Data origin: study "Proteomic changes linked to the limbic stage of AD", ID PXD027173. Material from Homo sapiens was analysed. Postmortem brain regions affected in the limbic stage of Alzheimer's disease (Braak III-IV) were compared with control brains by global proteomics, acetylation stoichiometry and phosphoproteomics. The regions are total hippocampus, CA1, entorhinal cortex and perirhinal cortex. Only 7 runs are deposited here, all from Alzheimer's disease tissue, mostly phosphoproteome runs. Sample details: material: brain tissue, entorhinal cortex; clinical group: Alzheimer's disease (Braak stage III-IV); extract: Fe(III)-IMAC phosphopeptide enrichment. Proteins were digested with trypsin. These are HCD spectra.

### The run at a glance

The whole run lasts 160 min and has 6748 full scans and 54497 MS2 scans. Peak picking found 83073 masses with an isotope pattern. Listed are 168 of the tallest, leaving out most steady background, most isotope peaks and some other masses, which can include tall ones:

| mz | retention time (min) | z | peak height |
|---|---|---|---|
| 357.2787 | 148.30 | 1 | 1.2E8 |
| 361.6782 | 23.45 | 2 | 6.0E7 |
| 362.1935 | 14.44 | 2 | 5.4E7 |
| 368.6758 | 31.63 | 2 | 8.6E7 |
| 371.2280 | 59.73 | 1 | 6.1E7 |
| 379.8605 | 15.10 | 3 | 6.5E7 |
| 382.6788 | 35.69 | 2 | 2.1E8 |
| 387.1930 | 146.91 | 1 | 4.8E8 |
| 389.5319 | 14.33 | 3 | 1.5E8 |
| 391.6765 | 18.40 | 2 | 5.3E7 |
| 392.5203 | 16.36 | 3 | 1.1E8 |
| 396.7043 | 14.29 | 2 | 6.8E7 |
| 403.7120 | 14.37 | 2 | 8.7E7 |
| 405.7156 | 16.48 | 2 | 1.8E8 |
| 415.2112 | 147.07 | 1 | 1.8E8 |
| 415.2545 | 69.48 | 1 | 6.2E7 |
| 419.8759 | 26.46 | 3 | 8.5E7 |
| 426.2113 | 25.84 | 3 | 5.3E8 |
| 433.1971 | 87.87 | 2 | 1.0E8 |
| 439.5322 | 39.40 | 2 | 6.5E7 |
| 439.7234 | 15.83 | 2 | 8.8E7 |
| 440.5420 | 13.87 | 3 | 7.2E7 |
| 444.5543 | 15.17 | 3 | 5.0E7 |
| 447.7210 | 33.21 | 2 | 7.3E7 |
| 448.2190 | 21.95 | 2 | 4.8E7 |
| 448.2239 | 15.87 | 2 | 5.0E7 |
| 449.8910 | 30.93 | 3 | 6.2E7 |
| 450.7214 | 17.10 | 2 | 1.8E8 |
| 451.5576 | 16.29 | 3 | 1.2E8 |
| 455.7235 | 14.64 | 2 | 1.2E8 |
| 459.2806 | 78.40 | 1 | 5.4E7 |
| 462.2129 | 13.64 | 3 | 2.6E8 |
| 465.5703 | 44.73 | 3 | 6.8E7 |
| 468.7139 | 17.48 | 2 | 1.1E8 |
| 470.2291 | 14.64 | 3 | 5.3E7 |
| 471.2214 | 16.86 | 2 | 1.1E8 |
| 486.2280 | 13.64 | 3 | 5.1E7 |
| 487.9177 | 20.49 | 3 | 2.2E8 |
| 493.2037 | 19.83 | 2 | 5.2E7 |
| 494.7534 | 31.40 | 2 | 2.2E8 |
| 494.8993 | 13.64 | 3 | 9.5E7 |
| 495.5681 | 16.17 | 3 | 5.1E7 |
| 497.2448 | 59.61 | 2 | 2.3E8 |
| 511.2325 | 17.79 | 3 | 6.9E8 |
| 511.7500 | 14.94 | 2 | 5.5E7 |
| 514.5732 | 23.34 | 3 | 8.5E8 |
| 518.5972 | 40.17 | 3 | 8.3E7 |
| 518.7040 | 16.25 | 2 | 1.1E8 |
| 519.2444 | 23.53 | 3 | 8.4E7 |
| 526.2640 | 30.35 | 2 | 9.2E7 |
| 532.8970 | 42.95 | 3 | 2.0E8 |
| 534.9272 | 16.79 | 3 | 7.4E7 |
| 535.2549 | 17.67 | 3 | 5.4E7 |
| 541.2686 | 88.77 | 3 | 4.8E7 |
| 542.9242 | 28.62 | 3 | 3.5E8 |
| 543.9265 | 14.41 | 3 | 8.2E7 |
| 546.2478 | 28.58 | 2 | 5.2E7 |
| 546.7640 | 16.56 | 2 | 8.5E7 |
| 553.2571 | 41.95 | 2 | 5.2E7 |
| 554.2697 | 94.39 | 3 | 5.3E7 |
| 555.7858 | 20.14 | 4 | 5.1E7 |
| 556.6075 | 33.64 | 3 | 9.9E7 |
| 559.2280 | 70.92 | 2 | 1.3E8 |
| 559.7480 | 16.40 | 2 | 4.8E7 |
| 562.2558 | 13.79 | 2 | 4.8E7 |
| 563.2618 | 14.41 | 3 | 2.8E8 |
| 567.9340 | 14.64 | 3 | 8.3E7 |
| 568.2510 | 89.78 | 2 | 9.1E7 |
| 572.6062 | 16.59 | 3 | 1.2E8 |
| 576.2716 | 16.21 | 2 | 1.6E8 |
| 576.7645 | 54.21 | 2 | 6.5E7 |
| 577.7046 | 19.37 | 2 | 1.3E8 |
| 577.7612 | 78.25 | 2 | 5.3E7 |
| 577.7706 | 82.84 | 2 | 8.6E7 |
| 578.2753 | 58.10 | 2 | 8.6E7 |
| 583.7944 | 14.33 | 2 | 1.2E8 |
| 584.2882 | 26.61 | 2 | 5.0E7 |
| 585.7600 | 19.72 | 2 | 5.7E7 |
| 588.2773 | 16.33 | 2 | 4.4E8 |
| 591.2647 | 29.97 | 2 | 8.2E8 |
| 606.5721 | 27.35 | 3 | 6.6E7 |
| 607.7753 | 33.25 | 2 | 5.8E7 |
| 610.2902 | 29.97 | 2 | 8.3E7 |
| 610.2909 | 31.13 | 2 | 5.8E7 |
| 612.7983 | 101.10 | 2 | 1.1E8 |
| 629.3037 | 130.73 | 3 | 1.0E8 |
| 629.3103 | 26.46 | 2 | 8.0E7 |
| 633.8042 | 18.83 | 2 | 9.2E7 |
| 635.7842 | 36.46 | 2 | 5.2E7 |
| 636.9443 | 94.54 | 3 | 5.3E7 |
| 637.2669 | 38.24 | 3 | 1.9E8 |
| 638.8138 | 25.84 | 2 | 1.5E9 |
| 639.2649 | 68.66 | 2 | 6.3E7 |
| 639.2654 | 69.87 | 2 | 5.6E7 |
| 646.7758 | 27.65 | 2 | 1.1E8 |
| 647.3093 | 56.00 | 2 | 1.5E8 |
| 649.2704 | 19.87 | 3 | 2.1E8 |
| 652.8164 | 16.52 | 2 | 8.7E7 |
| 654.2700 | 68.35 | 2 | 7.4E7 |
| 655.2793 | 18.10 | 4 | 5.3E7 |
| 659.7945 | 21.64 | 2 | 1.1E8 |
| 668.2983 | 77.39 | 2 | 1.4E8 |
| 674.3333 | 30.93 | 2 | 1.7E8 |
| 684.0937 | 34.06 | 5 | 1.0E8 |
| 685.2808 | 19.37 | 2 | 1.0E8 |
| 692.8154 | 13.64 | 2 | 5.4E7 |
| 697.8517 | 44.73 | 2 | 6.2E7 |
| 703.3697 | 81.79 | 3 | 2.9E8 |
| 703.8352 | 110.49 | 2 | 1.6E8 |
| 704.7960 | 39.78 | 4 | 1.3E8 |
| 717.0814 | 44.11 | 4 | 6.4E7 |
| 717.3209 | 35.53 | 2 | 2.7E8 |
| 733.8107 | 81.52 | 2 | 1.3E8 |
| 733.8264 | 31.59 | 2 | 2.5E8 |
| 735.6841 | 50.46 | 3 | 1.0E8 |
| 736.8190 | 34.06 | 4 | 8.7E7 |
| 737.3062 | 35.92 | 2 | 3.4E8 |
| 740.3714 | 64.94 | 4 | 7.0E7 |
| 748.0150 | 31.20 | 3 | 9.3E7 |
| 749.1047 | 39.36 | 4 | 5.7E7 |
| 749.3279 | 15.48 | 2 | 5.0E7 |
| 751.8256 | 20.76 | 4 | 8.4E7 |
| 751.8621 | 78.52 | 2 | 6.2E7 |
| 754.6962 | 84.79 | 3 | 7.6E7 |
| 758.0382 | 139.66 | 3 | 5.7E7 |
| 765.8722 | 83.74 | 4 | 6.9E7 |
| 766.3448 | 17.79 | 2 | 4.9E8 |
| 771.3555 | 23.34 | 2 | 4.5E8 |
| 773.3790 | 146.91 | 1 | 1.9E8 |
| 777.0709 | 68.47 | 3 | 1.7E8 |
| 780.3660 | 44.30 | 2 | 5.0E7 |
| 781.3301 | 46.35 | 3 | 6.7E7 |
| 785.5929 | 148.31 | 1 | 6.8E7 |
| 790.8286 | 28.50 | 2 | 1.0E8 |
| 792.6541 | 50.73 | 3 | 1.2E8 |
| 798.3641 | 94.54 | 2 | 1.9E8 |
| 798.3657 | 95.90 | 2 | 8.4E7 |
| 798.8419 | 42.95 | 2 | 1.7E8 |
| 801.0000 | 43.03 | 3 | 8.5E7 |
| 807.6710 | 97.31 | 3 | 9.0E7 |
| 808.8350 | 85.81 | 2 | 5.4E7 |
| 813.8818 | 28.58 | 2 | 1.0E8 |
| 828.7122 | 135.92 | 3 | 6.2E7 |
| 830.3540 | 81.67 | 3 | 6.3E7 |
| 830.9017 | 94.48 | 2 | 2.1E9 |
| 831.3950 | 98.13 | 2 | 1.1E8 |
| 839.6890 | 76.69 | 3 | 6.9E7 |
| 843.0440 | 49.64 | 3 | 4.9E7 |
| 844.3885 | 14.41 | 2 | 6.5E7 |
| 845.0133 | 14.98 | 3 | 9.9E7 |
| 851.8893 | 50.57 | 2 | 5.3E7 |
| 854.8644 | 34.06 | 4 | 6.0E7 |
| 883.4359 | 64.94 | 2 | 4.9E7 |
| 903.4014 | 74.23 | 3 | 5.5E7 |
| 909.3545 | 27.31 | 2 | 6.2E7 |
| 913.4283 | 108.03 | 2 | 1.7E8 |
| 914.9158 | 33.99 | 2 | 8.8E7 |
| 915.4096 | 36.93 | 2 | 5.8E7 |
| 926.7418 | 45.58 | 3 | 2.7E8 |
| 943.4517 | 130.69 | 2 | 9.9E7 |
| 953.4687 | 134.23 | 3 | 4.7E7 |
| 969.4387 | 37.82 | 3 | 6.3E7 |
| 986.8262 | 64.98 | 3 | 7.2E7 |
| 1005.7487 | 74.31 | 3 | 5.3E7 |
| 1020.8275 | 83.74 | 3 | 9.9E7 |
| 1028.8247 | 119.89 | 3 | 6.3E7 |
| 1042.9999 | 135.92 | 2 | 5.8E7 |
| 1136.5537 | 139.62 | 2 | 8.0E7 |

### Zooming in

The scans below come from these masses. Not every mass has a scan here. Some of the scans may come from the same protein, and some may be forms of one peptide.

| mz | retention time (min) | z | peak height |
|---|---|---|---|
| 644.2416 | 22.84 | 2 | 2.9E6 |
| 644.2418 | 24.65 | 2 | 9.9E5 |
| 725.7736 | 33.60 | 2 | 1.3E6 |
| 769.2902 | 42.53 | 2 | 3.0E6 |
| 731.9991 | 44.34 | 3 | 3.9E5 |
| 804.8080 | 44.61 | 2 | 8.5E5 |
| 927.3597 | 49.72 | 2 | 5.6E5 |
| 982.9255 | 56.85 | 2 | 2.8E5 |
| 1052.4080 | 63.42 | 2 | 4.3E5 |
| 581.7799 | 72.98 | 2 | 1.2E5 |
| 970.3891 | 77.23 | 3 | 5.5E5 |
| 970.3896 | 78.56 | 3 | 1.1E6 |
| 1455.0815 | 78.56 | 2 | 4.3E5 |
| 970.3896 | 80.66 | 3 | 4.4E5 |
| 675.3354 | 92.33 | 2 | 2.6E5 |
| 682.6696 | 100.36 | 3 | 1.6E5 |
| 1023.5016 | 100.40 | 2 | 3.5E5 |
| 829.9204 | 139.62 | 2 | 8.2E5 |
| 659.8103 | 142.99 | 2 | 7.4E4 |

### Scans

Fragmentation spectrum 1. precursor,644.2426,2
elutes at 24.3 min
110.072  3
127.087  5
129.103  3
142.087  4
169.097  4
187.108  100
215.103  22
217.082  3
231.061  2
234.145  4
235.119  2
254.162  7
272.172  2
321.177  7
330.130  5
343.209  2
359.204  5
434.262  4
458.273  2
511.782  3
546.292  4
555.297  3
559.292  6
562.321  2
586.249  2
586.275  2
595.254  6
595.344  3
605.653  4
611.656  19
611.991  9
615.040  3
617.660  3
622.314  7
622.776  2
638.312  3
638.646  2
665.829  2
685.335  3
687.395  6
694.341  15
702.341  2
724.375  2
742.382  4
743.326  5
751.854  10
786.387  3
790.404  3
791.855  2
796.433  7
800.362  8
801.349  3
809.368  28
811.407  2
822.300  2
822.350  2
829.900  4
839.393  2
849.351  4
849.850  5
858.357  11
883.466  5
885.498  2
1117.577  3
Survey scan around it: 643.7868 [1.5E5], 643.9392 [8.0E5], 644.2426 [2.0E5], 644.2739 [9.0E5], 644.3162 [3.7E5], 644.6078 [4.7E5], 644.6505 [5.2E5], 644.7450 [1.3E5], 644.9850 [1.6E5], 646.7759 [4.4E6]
Annotated peaks: {"y2-18": 254.16, "p-98^2": 595.25, "y3": 359.20, "b2": 217.08, "y4": 458.27, "y2": 272.17, "y6": 702.34}
Peptide call: TDSS[Phospho]DDEVSPR
Match probability: 35%
Could also be: TDS[Phospho]SDDEVSPR [30%]
The peaks do not settle the modification site.
Protein: S-adenosylhomocysteine hydrolase-like protein 1 (AHCYL1, O43865), if the peptide is right

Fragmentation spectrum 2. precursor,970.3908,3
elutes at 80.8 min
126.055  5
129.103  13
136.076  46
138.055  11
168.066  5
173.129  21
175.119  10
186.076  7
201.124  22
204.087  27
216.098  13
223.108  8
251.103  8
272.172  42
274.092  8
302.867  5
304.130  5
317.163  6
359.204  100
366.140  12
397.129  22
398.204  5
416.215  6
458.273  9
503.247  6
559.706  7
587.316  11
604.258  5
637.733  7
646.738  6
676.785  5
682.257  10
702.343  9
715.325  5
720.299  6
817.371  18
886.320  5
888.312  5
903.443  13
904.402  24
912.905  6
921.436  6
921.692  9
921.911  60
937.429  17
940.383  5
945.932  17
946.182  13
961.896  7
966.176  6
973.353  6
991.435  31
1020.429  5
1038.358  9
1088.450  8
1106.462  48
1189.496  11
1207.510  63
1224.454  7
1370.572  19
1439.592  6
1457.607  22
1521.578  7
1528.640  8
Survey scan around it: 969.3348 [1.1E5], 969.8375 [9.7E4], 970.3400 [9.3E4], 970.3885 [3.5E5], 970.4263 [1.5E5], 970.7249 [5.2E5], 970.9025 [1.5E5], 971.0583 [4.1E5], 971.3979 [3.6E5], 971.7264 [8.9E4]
Annotated peaks: {"y3": 359.20, "y11": 1207.51, "y10": 1106.46, "imm Y": 136.08, "y2": 272.17, "y9": 991.44, "y8": 904.40, "b2": 201.12, "y13": 1457.61, "a2": 173.13, "y12": 1370.57, "y7": 817.37, "internal-SQ": 216.10, "y11-18": 1189.50, "y5": 587.32, "y1": 175.12, "y4": 458.27, "y6": 702.34, "internal-SY": 251.10, "y10-18": 1088.45, "internal-SY-28": 223.11, "y14": 1528.64, "b15-18": 1521.58, "y13-18": 1439.59, "y13-18^2": 720.30, "b4": 416.22, "b5": 503.25, "b9": 973.35, "y11^2": 604.26, "b4-18": 398.20, "b8": 886.32, "y12-18^2": 676.79}
Peptide call: SISQSS[Phospho]TDSYSSAASYTDSSDDEVSPR
Match probability: 60%
Could also be: SISQSST[Phospho]DSYSSAASYTDSSDDEVSPR [25%]; SISQSSTDS[Phospho]YSSAASYTDSSDDEVSPR [5%]; SISQS[Phospho]STDSYSSAASYTDSSDDEVSPR [5%]
The peaks do not settle the modification site.
Protein: S-adenosylhomocysteine hydrolase-like protein 1 (AHCYL1, O43865)

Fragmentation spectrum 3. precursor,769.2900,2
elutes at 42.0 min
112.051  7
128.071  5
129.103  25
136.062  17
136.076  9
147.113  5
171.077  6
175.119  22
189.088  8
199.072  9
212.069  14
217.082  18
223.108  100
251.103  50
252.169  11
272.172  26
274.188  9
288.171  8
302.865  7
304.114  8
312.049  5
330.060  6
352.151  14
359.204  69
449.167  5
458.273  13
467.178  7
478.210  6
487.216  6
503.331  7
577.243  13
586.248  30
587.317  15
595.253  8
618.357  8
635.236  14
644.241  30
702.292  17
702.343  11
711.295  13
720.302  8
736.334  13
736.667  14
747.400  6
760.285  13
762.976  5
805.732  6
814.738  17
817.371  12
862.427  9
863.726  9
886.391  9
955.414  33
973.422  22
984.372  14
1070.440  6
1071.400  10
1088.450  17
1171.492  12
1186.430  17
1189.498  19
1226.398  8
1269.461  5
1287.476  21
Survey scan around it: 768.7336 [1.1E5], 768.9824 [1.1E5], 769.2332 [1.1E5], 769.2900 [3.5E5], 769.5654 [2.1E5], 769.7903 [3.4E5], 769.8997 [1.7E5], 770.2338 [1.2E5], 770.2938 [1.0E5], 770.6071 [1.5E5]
Annotated peaks: {"a2": 223.11, "y3": 359.20, "b2": 251.10, "y11^2": 644.24, "y2": 272.17, "y1": 175.12, "y9-98": 973.42, "y11": 1287.48, "y11-98": 1189.50, "internal-TD": 217.08, "y10": 1186.43, "y10-98": 1088.45, "y5": 587.32, "b3": 352.15, "y8": 984.37, "y11-18^2": 635.24, "y4": 458.27, "p-18^2": 760.29, "y7": 817.37, "y6": 702.34, "y9": 1071.40, "imm Y": 136.08, "internal-TD-18": 199.07, "y8-98": 886.39, "p-98^2": 720.30, "internal-TD-28": 189.09, "y11-98^2": 595.25, "internal-TDS": 304.11, "b4": 467.18, "y9-98^2": 487.22, "y11-18": 1269.46, "b4-18": 449.17}
Peptide call: SYTDSS[Phospho]DDEVSPR
Match probability: 98%
Protein: S-adenosylhomocysteine hydrolase-like protein 1 (AHCYL1, O43865)

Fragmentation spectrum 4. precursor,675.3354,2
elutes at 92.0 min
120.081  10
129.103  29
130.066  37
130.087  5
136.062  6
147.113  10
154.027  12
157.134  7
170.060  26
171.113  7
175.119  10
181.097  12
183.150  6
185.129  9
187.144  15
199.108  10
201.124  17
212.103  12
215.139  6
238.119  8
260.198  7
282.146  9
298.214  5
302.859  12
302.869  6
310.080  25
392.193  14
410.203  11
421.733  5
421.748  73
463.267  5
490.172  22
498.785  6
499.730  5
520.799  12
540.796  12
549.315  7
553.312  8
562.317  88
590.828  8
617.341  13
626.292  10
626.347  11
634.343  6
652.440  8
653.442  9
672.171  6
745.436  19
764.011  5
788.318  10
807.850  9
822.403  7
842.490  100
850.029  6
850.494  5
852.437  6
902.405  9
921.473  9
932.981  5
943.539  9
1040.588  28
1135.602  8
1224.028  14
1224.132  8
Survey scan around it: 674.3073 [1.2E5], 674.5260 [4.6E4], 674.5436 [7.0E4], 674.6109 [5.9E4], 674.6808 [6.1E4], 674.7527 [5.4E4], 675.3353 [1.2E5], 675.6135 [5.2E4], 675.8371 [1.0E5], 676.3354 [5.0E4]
Annotated peaks: {"y7": 842.49, "y10-98^2": 562.32, "y7^2": 421.75, "y9": 1040.59, "b3": 310.08, "b5-18": 490.17, "y6": 745.44, "y9^2": 520.80, "b3-98": 212.10, "internal-PT-18": 181.10, "p-98^2": 626.35, "b5-98": 410.20, "y1": 175.12, "imm F": 120.08, "internal-PT": 199.11, "y8": 943.54, "y11-98^2": 590.83, "y4": 549.32, "internal-PT-28": 171.11, "y8-18^2": 463.27}
Peptide call: AGT[Phospho]PTPPVFQVR
Match probability: 99%
Protein: XK-related protein 7 (XKR7, Q5GH72)

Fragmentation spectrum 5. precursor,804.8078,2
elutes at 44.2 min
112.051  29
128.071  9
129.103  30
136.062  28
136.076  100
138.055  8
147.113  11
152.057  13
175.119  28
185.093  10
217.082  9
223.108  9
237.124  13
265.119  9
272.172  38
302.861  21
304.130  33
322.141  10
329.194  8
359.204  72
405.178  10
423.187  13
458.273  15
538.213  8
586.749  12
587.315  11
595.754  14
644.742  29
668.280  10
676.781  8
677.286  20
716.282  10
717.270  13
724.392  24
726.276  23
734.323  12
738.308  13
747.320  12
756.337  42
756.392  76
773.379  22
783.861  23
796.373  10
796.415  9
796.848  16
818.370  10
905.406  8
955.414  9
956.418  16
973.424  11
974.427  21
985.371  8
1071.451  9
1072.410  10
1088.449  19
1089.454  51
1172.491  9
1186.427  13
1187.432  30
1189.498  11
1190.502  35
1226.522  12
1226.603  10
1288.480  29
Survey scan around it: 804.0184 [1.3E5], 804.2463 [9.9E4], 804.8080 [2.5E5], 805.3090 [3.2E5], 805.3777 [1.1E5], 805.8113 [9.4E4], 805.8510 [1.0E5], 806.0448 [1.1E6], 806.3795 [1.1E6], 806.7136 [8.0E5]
Against scan 3, the neutral mass is about 71.04 Da heavier. Recurring here: that scan's y1, y2, y3, y4, y5 and y10. Shifted by that mass: that scan's b2 to 322.14 (b3 here), b3 to 423.19 (b4 here), b4 to 538.21 (b5 here).
Annotated peaks: {"imm Y": 136.08, "y3": 359.20, "y2": 272.17, "b3-18": 304.13, "y1": 175.12, "y10-98": 1088.45, "y4": 458.27, "b4": 423.19, "y10": 1186.43, "y11-98": 1189.50, "y9-98": 973.42, "y5": 587.32, "b4-18": 405.18, "b3": 322.14, "y12-98^2": 676.78, "b5": 538.21}
Peptide call: ASYTDS[Phospho]SDDEVSPR
Match probability: 60%
Could also be: ASYTDSS[Phospho]DDEVSPR [40%]
The peaks do not settle the modification site.
Protein: S-adenosylhomocysteine hydrolase-like protein 1 (AHCYL1, O43865)

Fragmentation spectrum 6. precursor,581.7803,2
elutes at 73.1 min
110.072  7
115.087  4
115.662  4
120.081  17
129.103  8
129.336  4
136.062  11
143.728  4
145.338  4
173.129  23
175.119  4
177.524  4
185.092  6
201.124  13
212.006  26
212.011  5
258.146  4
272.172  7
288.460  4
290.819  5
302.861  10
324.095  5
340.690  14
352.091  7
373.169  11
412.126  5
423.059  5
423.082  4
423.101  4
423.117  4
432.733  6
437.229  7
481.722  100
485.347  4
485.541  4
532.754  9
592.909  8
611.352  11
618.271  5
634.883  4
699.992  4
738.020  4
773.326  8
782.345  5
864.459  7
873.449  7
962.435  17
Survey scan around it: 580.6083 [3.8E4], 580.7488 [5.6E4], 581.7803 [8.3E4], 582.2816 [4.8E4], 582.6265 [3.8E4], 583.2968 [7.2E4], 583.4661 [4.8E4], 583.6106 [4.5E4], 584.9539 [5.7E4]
Annotated peaks: {"y8^2": 481.72, "a2": 173.13, "y8": 962.44, "y6-98^2": 340.69, "b2": 201.12, "y5": 611.35, "y8-98": 864.46, "y2": 272.17, "internal-PSS[Phospho]": 352.09, "y8-98^2": 432.73, "internal-PS": 185.09, "y1": 175.12}
Peptide call: SLPSS[Phospho]PELPR
Match probability: 95%
Protein: Dual specificity testis-specific protein kinase 1 (TESK1, Q15569)

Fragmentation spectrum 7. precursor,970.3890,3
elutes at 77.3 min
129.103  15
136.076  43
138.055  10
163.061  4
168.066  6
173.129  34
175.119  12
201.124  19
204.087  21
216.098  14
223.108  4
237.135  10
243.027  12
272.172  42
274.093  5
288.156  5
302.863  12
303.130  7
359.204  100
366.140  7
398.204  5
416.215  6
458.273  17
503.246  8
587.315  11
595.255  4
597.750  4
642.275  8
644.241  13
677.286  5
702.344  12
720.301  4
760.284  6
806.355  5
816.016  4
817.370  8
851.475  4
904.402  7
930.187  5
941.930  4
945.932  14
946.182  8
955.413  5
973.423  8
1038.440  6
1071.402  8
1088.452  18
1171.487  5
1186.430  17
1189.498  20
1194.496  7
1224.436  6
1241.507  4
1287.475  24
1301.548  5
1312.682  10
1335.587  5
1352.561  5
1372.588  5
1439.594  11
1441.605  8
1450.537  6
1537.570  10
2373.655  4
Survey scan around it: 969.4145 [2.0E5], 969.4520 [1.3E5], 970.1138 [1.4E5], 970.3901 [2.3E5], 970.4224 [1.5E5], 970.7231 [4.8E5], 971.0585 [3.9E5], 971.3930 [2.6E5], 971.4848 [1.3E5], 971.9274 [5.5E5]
Compared with scan 3, the neutral mass is about 1371.58 Da heavier. The peaks in common include scan 3's y4, y5, y6, y7, y9, y10, y11 and y11^2.
Annotated peaks: {"y3": 359.20, "imm Y": 136.08, "y2": 272.17, "a2": 173.13, "y11": 1287.48, "y11-98": 1189.50, "b2": 201.12, "y10-98": 1088.45, "y4": 458.27, "y10": 1186.43, "internal-SQ": 216.10, "y11^2": 644.24, "y6": 702.34, "y1": 175.12, "y13-98": 1439.59, "y5": 587.32, "y13": 1537.57, "y7": 817.37, "b5": 503.25, "y9-98": 973.42, "y9": 1071.40, "b15-18": 1441.61, "y8": 904.40, "internal-SQS": 303.13, "y13-18^2": 760.28, "y12": 1450.54, "b4": 416.22, "b10-18": 1038.44, "b14": 1372.59, "b4-18": 398.20, "b13": 1301.55, "y12-98": 1352.56, "b8": 806.36, "b3": 288.16, "y13-98^2": 720.30, "y11-98^2": 595.26}
Peptide call: SISQSSTDSYSSAASYTDS[Phospho]SDDEVSPR
Match probability: 95%
Protein: S-adenosylhomocysteine hydrolase-like protein 1 (AHCYL1, O43865)

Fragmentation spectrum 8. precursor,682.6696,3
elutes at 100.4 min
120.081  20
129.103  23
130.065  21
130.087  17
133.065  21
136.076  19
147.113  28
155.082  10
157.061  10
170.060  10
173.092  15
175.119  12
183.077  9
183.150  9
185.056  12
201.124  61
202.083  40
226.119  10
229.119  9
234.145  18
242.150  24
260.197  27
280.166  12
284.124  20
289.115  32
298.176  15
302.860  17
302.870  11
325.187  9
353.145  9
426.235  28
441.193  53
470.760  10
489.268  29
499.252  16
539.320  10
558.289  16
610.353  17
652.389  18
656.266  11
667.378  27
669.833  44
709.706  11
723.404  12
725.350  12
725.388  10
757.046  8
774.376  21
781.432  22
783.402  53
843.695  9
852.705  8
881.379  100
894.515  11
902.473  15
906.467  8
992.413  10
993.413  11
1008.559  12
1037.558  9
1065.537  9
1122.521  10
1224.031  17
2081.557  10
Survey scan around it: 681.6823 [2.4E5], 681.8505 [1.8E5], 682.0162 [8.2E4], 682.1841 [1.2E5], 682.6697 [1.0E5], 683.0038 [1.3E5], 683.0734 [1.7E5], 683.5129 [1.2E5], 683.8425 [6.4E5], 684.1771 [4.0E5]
Annotated peaks: {"y8": 881.38, "internal-SI": 201.12, "y8^2": 441.19, "y8-98": 783.40, "b2": 202.08, "b3": 289.12, "y5": 489.27, "y1": 147.11, "internal-PSIQ": 426.24, "internal-PSIQLQ": 667.38, "internal-IQ": 242.15, "y1-18": 129.10, "y14^2": 774.38, "y2": 234.15, "y1-17": 130.09, "y6-98": 558.29, "b5": 499.25, "internal-SPL": 298.18, "b2-17": 185.06, "internal-SPL-18": 280.17, "y6": 656.27, "y9-17 isotope": 993.41, "y9-17": 992.41, "internal-PSIQL": 539.32, "internal-QP": 226.12, "y10": 1122.52, "y14-98^2": 725.39, "b10": 1037.56, "b9-18": 906.47}
Peptide call: SNSPLPSIQLQPQS[Phospho]PSASK
Match probability: 98%
Protein: Isoform 2 of Protocadherin-1 (PCDH1, Q08174-2) (or a close relative)

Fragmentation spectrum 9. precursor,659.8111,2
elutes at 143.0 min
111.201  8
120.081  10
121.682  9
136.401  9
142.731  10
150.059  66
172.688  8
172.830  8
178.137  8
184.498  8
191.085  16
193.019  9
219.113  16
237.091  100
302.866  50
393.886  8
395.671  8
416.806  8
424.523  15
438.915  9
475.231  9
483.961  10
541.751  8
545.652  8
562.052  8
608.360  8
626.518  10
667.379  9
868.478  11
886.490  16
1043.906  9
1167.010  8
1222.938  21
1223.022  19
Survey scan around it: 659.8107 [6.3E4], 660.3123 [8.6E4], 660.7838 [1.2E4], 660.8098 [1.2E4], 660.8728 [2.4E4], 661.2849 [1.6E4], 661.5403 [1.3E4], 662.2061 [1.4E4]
Annotated peaks: {"y2": 237.09, "y1": 150.06, "b2": 219.11, "imm F": 120.08}
Peptide call: FALGLSGGS[Phospho]LVSM
Match probability: 35%
Could also be: FALGLS[Phospho]GGSLVSM [30%]
The peaks do not settle the modification site.
Protein: 6-phosphogluconolactonase (PGLS, O95336), if the peptide is right

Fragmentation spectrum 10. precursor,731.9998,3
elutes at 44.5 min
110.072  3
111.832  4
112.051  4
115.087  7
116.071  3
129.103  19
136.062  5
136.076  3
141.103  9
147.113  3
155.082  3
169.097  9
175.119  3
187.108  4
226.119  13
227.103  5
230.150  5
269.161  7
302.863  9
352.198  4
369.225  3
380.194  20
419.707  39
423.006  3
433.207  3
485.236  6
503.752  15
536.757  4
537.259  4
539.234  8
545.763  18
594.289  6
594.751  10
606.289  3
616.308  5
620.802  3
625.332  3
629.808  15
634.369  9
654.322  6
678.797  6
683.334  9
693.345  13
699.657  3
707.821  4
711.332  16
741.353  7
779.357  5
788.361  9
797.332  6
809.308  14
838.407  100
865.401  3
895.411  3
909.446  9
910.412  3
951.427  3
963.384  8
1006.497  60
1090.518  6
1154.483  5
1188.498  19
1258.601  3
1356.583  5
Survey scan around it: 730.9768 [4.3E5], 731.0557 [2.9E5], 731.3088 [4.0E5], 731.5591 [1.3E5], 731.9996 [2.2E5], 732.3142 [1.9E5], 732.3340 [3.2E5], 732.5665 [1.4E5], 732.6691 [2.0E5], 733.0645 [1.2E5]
Annotated peaks: {"y8": 838.41, "y10": 1006.50, "y8^2": 419.71, "internal-PGPQ": 380.19, "b11": 1188.50, "b11-98^2": 545.76, "b7-98": 711.33, "y10^2": 503.75, "b13-98^2": 629.81, "b7": 809.31, "internal-PQ": 226.12, "y14^2": 693.35, "b11^2": 594.75, "internal-PA-28": 141.10, "internal-PA": 169.10, "y9": 909.45, "b9": 963.38, "y7": 741.35, "b12-98^2": 594.29, "b13^2": 678.80, "b5-98": 485.24, "b11-98": 1090.52, "y6": 654.32, "b13": 1356.58, "b2": 230.15, "internal-PE": 227.10, "y12^2": 616.31, "y1": 175.12, "internal-PEPGPQ": 606.29, "b13-98": 1258.60, "b9-98": 865.40, "b9-98^2": 433.21, "internal-PG": 155.08, "imm Y": 136.08}
Peptide call: TKEGS[Phospho]PEPGPQPAPSSASAYR
Match probability: 98%
Protein: XK-related protein 7 (XKR7, Q5GH72)

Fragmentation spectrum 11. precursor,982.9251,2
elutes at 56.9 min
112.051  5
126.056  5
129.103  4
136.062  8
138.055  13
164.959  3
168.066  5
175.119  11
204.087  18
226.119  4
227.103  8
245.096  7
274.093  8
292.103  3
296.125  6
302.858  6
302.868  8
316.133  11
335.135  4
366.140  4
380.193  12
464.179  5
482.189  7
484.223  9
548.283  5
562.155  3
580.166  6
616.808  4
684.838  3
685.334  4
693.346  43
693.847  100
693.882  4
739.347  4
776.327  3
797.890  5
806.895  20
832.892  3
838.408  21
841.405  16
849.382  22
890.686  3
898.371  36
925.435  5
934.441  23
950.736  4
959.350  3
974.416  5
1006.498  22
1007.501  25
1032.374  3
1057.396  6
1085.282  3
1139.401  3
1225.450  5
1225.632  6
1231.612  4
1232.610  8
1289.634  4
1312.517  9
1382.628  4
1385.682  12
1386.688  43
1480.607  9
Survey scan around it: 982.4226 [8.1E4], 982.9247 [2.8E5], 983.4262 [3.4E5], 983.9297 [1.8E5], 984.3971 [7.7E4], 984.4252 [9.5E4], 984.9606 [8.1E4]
Against scan 10, the neutral mass is about 229.14 Da lighter. The peaks in common include that scan's y1, y8, y10 and y14^2. Shifted by that mass: that scan's b7 to 580.17 (b5 here), b11 to 959.35 (b9 here).
Annotated peaks: {"y14^2": 693.35, "y10 isotope": 1007.50, "y10": 1006.50, "y8": 838.41, "y14": 1385.68, "internal-PGPQ": 380.19, "y1": 175.12, "b5-98": 482.19, "b5": 580.17, "p-17^2": 974.42, "internal-PGPQPA": 548.28, "y14-17^2 isotope": 685.33, "y12": 1231.61, "b5-18": 562.16, "b9": 959.35, "y14-17^2": 684.84}
Peptide call: EGS[Phospho]PEPGPQPAPSSASAYR
Match probability: 90%
Protein: XK-related protein 7 (XKR7, Q5GH72)

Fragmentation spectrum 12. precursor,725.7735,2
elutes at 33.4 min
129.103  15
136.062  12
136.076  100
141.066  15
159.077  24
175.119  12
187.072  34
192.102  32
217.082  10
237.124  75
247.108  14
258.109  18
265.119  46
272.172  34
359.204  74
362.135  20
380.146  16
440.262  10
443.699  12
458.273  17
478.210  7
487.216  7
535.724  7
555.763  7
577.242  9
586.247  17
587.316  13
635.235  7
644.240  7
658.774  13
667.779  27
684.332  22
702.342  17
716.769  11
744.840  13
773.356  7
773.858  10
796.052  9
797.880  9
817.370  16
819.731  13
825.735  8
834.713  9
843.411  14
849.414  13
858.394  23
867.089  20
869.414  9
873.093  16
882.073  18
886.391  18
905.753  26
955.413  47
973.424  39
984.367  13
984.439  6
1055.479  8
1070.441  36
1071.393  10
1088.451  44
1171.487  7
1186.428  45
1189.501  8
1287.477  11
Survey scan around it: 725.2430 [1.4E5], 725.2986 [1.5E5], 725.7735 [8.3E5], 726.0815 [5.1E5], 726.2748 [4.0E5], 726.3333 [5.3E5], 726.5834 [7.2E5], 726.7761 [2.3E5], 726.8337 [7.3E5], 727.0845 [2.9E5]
Relative to scan 3, this peptide measures about 87.03 Da lighter. The peaks in common include that scan's y5, y6, y7, y8, y9, y10, y11 and y11^2. Shifted by that mass: that scan's b3 to 265.12 (b2 here), b4 to 380.15 (b3 here).
Annotated peaks: {"imm Y": 136.08, "a2": 237.12, "y3": 359.20, "b2": 265.12, "y10": 1186.43, "y10-98": 1088.45, "y9-98": 973.42, "y2": 272.17, "y6-18": 684.33, "b3-18": 362.14, "y8-98": 886.39, "y6": 702.34, "y4": 458.27, "b3": 380.15, "y7": 817.37, "b2-18": 247.11, "y5": 587.32, "y8": 984.37, "y1": 175.12, "y8-98^2": 443.70, "y11": 1287.48, "p-18^2": 716.77, "y4-18": 440.26, "y9": 1071.39, "internal-TD": 217.08, "y11-98": 1189.50, "y11^2": 644.24, "y9-98^2": 487.22, "y11-18^2": 635.24}
Peptide call: YTDSS[Phospho]DDEVSPR
Match probability: 99%
Protein: S-adenosylhomocysteine hydrolase-like protein 1 (AHCYL1, O43865)

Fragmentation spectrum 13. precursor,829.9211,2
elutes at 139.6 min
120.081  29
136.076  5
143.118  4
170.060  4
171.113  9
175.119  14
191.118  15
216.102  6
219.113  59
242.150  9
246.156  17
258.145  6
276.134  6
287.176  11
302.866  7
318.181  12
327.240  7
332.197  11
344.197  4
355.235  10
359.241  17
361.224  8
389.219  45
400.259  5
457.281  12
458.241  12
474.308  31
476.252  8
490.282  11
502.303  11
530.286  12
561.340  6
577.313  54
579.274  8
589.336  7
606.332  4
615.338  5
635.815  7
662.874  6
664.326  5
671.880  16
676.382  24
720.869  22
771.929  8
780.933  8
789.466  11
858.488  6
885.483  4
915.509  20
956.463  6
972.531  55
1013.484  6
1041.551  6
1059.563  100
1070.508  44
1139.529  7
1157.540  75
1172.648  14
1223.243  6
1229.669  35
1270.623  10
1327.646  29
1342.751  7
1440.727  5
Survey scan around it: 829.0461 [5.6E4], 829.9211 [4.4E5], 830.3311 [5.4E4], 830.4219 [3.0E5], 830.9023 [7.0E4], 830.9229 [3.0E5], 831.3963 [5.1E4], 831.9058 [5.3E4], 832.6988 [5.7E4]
Annotated peaks: {"y11-98": 1059.56, "y11": 1157.54, "b2": 219.11, "y10-98": 972.53, "y5": 577.31, "b4": 389.22, "y10": 1070.51, "y13-98": 1229.67, "a5": 474.31, "y13": 1327.65, "imm F": 120.08, "y6": 676.38, "y14^2": 720.87, "y9-98": 915.51, "y2": 246.16, "y3": 359.24, "y14-98^2": 671.88, "a2": 191.12, "y1": 175.12, "y12-98": 1172.65, "y11-98^2": 530.29, "b5": 502.30, "y7": 789.47, "b3": 332.20, "y4": 490.28, "y12": 1270.62, "internal-ALGL": 355.24, "internal-LG": 171.11, "internal-ALG": 242.15, "a4": 361.22, "p-98^2": 780.93, "y11^2": 579.27, "b6": 589.34, "y11-18": 1139.53, "y14-98": 1342.75, "y12^2": 635.82, "y9": 1013.48, "a6": 561.34, "y8": 956.46, "y8-98": 858.49, "internal-GLS": 258.15, "y13-98^2": 615.34, "y14": 1440.73, "y13^2": 664.33, "internal-LG-28": 143.12, "b10-98": 885.48}
Peptide call: FALGLSGGS[Phospho]LVSMLAR
Match probability: 99%
Protein: 6-phosphogluconolactonase (PGLS, O95336)

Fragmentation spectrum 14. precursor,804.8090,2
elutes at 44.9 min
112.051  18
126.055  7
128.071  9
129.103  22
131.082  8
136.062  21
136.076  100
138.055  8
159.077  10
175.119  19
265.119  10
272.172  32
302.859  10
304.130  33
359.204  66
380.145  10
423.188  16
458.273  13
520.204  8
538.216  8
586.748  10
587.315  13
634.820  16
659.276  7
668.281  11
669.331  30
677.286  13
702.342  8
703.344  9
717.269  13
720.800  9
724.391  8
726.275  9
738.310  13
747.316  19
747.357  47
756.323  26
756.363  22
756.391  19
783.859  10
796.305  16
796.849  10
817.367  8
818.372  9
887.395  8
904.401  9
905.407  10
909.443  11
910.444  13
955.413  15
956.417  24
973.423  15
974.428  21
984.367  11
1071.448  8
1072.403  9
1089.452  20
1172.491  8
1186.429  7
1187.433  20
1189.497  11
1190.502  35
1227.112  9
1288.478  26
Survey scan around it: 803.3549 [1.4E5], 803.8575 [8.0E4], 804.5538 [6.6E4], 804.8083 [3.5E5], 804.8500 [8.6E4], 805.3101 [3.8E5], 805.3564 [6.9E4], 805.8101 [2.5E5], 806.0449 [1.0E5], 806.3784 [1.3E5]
Against scan 3, this peptide measures about 71.04 Da heavier. Shared peaks include scan 3's y1, y2, y3, y4, y5, y6, y7 and y10. Moved by the same mass: scan 3's b3 to 423.19 (b4 here), b4 to 538.22 (b5 here).
Annotated peaks: {"imm Y": 136.08, "y3": 359.20, "b3-18": 304.13, "y2": 272.17, "y1": 175.12, "b4": 423.19, "y9-98": 973.42, "y4": 458.27, "y5": 587.32, "y11-98": 1189.50, "b2": 159.08, "internal-YTD": 380.15, "y8 isotope": 905.41, "y8": 904.40, "y7 isotope": 818.37, "y7": 817.37, "b5-18": 520.20, "y6": 702.34, "b5": 538.22, "a2": 131.08, "y10": 1186.43}
Peptide call: ASYTDS[Phospho]SDDEVSPR
Match probability: 70%
Could also be: ASYTDSS[Phospho]DDEVSPR [25%]
The peaks do not settle the modification site.
Protein: S-adenosylhomocysteine hydrolase-like protein 1 (AHCYL1, O43865)

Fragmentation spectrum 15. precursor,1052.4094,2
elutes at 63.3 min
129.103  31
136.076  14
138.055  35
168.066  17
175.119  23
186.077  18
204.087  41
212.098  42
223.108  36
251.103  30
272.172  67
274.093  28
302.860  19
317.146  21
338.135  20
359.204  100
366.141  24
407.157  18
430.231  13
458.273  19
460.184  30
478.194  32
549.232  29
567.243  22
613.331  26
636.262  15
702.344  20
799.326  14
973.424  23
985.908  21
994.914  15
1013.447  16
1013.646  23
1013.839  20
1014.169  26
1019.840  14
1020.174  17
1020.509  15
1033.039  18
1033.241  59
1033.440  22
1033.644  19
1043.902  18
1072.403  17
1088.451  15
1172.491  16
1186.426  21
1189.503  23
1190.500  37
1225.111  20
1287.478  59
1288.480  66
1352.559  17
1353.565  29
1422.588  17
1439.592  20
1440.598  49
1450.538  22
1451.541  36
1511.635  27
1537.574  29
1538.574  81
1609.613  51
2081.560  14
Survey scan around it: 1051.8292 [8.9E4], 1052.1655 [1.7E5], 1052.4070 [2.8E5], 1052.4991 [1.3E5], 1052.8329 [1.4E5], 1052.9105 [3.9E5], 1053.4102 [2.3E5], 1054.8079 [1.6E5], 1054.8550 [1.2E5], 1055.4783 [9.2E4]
Compared with scan 3, this peptide measures about 566.24 Da heavier. The peaks in common include that scan's b2, y1, y2, y3, y4, y6, y10 and y11.
Annotated peaks: {"y3": 359.20, "y2": 272.17, "y11 isotope": 1288.48, "y11": 1287.48, "y12 isotope": 1451.54, "a2": 223.11, "b5-18": 478.19, "b2": 251.10, "b6-18": 549.23, "y13": 1537.57, "y11-98": 1189.50, "y9-98": 973.42, "y1": 175.12, "b6": 567.24, "y12": 1450.54, "internal-SSAA": 317.15, "y10": 1186.43, "b3": 338.14, "y13-98": 1439.59, "y6": 702.34, "y4": 458.27, "b4-18": 407.16, "p-17^2": 1043.90, "y12-98": 1352.56, "b7-18": 636.26, "y10-98": 1088.45, "imm Y": 136.08, "b8-18": 799.33}
Peptide call: SYSSAASYTDSS[Phospho]DDEVSPR
Match probability: 50%
Could also be: SYSSAASYTDS[Phospho]SDDEVSPR [50%]
The peaks do not settle the modification site.
Protein: S-adenosylhomocysteine hydrolase-like protein 1 (AHCYL1, O43865)

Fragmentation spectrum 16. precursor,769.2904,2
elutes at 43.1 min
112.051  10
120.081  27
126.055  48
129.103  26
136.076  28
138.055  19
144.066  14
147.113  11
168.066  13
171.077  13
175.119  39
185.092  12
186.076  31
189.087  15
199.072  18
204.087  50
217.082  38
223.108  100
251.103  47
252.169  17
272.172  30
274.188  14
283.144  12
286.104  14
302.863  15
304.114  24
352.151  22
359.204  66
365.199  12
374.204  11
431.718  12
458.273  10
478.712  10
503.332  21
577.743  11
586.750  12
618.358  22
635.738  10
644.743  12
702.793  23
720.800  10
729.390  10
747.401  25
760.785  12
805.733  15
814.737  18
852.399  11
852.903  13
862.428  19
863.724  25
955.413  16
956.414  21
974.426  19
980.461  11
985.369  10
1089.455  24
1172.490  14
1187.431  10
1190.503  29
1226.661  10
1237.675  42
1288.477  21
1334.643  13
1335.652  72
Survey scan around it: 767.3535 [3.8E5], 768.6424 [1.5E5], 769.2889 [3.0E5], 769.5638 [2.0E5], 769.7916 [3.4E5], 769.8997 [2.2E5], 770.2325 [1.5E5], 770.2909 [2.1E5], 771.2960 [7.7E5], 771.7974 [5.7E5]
The same precursor as scan 3. A modification may sit on another residue here, which would move the fragments between the two sites. Recurring here: that scan's b2, b3, y1, y2, y3 and y4.
Annotated peaks: {"a2": 223.11, "y3": 359.20, "b2": 251.10, "y1": 175.12, "y2": 272.17, "imm Y": 136.08, "b3": 352.15, "y4": 458.27}
Peptide call: SYTDS[Phospho]SDDEVSPR
Match probability: 75%
Could also be: SYTDSS[Phospho]DDEVSPR [20%]
The peaks do not settle the modification site.
Protein: S-adenosylhomocysteine hydrolase-like protein 1 (AHCYL1, O43865)

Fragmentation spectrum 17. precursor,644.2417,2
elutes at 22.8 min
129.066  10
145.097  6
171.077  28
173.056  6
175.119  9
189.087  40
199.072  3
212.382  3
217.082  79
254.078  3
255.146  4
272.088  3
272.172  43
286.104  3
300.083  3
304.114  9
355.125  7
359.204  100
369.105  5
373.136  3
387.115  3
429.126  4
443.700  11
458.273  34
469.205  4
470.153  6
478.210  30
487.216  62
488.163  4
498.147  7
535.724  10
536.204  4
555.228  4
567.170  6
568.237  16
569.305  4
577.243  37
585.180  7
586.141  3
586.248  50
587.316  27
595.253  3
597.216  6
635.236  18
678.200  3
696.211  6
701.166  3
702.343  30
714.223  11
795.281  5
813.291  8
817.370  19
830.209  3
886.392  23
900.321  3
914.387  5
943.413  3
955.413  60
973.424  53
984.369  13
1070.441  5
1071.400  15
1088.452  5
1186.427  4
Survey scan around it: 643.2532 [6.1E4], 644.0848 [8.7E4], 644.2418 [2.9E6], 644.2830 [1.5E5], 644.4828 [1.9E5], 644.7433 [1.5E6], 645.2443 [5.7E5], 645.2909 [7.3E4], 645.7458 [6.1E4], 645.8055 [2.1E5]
Against scan 12, this peptide measures about 163.06 Da lighter. Shared peaks include that scan's y3, y4, y5, y6, y7, y8, y9 and y10. Moved by the same mass: that scan's b3 to 217.08 (b2 here).
Annotated peaks: {"y3": 359.20, "b2": 217.08, "y9-98^2": 487.22, "y9-98": 973.42, "y2": 272.17, "a2": 189.09, "y4": 458.27, "y6": 702.34, "y5": 587.32, "y8-98": 886.39, "y7": 817.37, "p-18^2": 635.24, "y9": 1071.40, "y8": 984.37, "y8-98^2": 443.70, "y1": 175.12, "b3": 304.11, "y10-98": 1088.45, "b5-98": 488.16, "y2-17": 255.15, "y5-18": 569.31, "y9^2": 536.20, "y10": 1186.43, "b6": 701.17, "b5": 586.14, "b2-18": 199.07, "b4-98": 373.14, "b3-18": 286.10, "p-98^2": 595.25, "b7": 830.21}
Peptide call: TDSS[Phospho]DDEVSPR
Match probability: 99%
Protein: S-adenosylhomocysteine hydrolase-like protein 1 (AHCYL1, O43865)

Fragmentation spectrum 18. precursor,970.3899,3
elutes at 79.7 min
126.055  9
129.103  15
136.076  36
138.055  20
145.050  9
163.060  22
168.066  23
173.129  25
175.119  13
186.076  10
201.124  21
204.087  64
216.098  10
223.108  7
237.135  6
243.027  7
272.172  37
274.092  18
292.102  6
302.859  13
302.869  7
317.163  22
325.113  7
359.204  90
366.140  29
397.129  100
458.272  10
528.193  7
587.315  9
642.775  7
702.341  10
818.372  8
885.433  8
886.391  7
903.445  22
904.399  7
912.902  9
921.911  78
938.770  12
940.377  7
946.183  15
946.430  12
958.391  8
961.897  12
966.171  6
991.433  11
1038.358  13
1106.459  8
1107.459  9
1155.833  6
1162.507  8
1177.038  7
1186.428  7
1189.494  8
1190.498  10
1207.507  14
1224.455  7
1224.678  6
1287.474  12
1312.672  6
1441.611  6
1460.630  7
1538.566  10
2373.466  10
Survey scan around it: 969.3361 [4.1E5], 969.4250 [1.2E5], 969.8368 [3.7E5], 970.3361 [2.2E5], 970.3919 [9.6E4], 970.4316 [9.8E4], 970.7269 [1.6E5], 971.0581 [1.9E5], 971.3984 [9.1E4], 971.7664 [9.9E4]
Annotated peaks: {"y3": 359.20, "y2": 272.17, "imm Y": 136.08, "a2": 173.13, "b2": 201.12, "y11": 1207.51, "y1": 175.12, "y9": 991.43, "y4": 458.27, "y11-18 isotope": 1190.50, "y6": 702.34, "y5": 587.32, "y10 isotope": 1107.46, "y11-18": 1189.49, "y10": 1106.46, "y8-18": 886.39, "y8": 904.40, "b15-98": 1441.61}
Peptide call: SIS[Phospho]QSSTDSYSSAASYTDSSDDEVSPR
Match probability: 20%
Could also be: SISQS[Phospho]STDSYSSAASYTDSSDDEVSPR [20%]; SISQSS[Phospho]TDSYSSAASYTDSSDDEVSPR [10%]; SISQSSTDS[Phospho]YSSAASYTDSSDDEVSPR [5%]
The peaks do not settle the modification site.
Protein: S-adenosylhomocysteine hydrolase-like protein 1 (AHCYL1, O43865), if the peptide is right

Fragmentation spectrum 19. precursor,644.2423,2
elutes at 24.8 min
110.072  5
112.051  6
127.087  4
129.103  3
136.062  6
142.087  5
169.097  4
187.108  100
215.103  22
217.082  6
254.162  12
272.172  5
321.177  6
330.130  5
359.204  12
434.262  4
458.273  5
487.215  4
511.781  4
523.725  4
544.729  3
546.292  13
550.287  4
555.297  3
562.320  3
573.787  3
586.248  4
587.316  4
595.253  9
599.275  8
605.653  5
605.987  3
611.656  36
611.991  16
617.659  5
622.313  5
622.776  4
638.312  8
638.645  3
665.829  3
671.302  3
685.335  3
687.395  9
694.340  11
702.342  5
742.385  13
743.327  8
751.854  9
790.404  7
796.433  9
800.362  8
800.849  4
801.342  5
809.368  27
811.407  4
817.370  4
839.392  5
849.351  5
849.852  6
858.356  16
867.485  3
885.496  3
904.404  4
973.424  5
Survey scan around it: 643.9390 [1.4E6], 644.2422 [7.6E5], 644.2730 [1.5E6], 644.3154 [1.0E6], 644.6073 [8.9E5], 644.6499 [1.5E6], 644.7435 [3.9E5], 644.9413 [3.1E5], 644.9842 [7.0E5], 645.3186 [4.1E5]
The same precursor as scan 17, but 2 min later. A modification may sit on another residue here, which would move the fragments between the two sites. Shared peaks include that scan's b2, y2, y3, y4, y5, y6 and y7.
Annotated peaks: {"y2-18": 254.16, "y3": 359.20, "p-98^2": 595.25, "b2": 217.08, "y9-98": 973.42, "y6": 702.34, "y4": 458.27, "y2": 272.17, "y8": 904.40, "y5": 587.32, "y9-98^2": 487.22, "y7": 817.37, "y10-98^2": 544.73}
Peptide call: TDS[Phospho]SDDEVSPR
Match probability: 85%
Protein: S-adenosylhomocysteine hydrolase-like protein 1 (AHCYL1, O43865)

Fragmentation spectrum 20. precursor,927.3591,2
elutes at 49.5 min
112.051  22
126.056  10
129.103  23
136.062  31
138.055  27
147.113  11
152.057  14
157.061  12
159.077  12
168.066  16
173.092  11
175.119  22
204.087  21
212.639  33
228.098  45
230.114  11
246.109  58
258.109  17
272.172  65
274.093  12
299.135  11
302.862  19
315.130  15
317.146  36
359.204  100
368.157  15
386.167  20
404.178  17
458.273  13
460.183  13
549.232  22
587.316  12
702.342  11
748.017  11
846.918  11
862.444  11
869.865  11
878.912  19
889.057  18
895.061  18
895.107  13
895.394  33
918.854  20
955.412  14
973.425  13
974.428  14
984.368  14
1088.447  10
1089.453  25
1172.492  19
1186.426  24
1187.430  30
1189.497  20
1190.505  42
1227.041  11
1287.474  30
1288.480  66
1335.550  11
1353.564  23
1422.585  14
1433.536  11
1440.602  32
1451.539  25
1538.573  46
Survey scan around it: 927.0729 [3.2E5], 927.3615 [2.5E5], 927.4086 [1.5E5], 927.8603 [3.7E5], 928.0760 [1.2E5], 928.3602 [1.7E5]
Relative to scan 3, this peptide measures about 316.14 Da heavier. The peaks in common include that scan's y2, y3, y4, y5, y6, y8, y10 and y11.
Annotated peaks: {"y3": 359.20, "y2": 272.17, "b3": 246.11, "b3-18": 228.10, "b4": 317.15, "y10 isotope": 1187.43, "y11": 1287.47, "y10": 1186.43, "y1": 175.12, "b6-18": 549.23, "b5-18": 386.17, "p-17^2": 918.85, "y11-98": 1189.50, "b5": 404.18, "y9-98 isotope": 974.43, "y8": 984.37, "y9-98": 973.43, "y4": 458.27, "internal-SA": 159.08, "b2-18": 157.06, "y5": 587.32, "b4-18": 299.14, "y6": 702.34, "internal-SAA": 230.11, "y10-98": 1088.45}
Peptide call: SSAASYTDSS[Phospho]DDEVSPR
Match probability: 85%
Could also be: SSAASYTDS[Phospho]SDDEVSPR [15%]
The peaks do not settle the modification site.
Protein: S-adenosylhomocysteine hydrolase-like protein 1 (AHCYL1, O43865)

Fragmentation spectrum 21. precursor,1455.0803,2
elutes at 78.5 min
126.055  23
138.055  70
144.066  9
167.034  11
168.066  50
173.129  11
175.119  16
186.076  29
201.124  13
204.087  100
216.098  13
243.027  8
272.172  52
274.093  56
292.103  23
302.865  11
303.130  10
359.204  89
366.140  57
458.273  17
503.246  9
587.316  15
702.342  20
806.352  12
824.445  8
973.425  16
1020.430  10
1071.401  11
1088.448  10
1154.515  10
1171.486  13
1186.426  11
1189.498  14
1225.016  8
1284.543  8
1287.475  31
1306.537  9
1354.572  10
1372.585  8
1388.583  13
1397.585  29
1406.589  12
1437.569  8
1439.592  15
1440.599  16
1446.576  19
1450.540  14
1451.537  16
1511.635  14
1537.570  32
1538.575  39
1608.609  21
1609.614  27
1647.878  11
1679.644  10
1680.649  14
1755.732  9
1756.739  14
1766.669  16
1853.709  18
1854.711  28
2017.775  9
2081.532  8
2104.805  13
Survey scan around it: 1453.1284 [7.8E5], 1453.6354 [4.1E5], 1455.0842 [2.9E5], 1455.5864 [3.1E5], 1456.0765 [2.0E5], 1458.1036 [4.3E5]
The same neutral mass as scan 7, in a different charge state. A modification may sit on another residue here, which would move the fragments between the two sites. The peaks in common include that scan's y4, y5, y6, y9, y10, y11, y12 and y13.
Annotated peaks: {"y3": 359.20, "y2": 272.17, "y13 isotope": 1538.58, "y13": 1537.57, "y11": 1287.48, "y17 isotope": 1854.71, "y14 isotope": 1609.61, "y14": 1608.61, "y6": 702.34, "p-17^2": 1446.58, "y17": 1853.71, "y4": 458.27, "y9-98": 973.43, "y13-98 isotope": 1440.60, "y16": 1766.67, "y1": 175.12, "y12 isotope": 1451.54, "y13-98": 1439.59, "y5": 587.32, "y12": 1450.54, "y11-98": 1189.50, "y17-98 isotope": 1756.74, "y15 isotope": 1680.65, "b2": 201.12, "b8": 806.35, "y9": 1071.40, "y10": 1186.43, "a2": 173.13, "y15": 1679.64, "b14-18": 1354.57, "y10-98": 1088.45, "internal-SQS": 303.13, "y17-98": 1755.73, "b5": 503.25, "b14": 1372.59}
Peptide call: SISQSSTDSYSSAASYTDSS[Phospho]DDEVSPR
Match probability: 50%
Could also be: SISQSSTDSYSSAASYTDS[Phospho]SDDEVSPR [45%]
The peaks do not settle the modification site.
Protein: S-adenosylhomocysteine hydrolase-like protein 1 (AHCYL1, O43865)

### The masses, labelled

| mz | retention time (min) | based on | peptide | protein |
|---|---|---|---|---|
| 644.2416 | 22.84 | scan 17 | TDSS[Phospho]DDEVSPR | AHCYL1 |
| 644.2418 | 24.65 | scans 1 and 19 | TDS[Phospho]SDDEVSPR | AHCYL1 |
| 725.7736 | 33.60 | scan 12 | YTDSS[Phospho]DDEVSPR | AHCYL1 |
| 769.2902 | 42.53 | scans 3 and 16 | SYTDSS[Phospho]DDEVSPR | AHCYL1 |
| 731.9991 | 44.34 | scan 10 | TKEGS[Phospho]PEPGPQPAPSSASAYR | XKR7 |
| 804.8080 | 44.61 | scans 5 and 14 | ASYTDS[Phospho]SDDEVSPR (site uncertain) | AHCYL1 |
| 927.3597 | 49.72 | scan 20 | SSAASYTDSS[Phospho]DDEVSPR (site uncertain) | AHCYL1 |
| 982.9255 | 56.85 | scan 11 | EGS[Phospho]PEPGPQPAPSSASAYR | XKR7 |
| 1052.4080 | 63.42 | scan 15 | SYSSAASYTDSS[Phospho]DDEVSPR (site uncertain) | AHCYL1 |
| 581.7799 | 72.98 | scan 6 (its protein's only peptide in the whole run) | SLPSS[Phospho]PELPR | TESK1 (rests on one peptide) |
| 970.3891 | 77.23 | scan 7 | SISQSSTDSYSSAASYTDS[Phospho]SDDEVSPR | AHCYL1 |
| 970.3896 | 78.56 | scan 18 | SIS[Phospho]QSSTDSYSSAASYTDSSDDEVSPR (only a guess) | AHCYL1, if the peptide is right |
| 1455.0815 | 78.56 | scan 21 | SISQSSTDSYSSAASYTDSS[Phospho]DDEVSPR (site uncertain) | AHCYL1 |
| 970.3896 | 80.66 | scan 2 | SISQSS[Phospho]TDSYSSAASYTDSSDDEVSPR (site uncertain) | AHCYL1 |
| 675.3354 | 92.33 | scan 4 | AGT[Phospho]PTPPVFQVR | XKR7 |
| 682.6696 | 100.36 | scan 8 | SNSPLPSIQLQPQS[Phospho]PSASK | PCDH1 (or a close relative) |
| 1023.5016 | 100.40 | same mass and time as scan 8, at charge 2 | SNSPLPSIQLQPQS[Phospho]PSASK | PCDH1 (or a close relative) |
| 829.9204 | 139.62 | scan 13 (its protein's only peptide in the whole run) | FALGLSGGS[Phospho]LVSMLAR | PGLS (rests on one peptide) |
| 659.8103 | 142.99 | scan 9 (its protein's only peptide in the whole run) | FALGLSGGS[Phospho]LVSM (only a guess) | PGLS, if the peptide is right (rests on one peptide) |

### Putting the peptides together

- Scans 2, 3, 5, 7, 12, 14, 15, 16, 17, 19, 20 and 21: 7 peptides of S-adenosylhomocysteine hydrolase-like protein 1 (AHCYL1, O43865). These scans cover residues 66-92 of its 530 residues. Scans 1 and 18 may belong here too.
- Scans 4, 10 and 11: 3 peptides of XK-related protein 7 (XKR7, Q5GH72). These scans cover residues 150-170 and 493-504 of its 579 residues.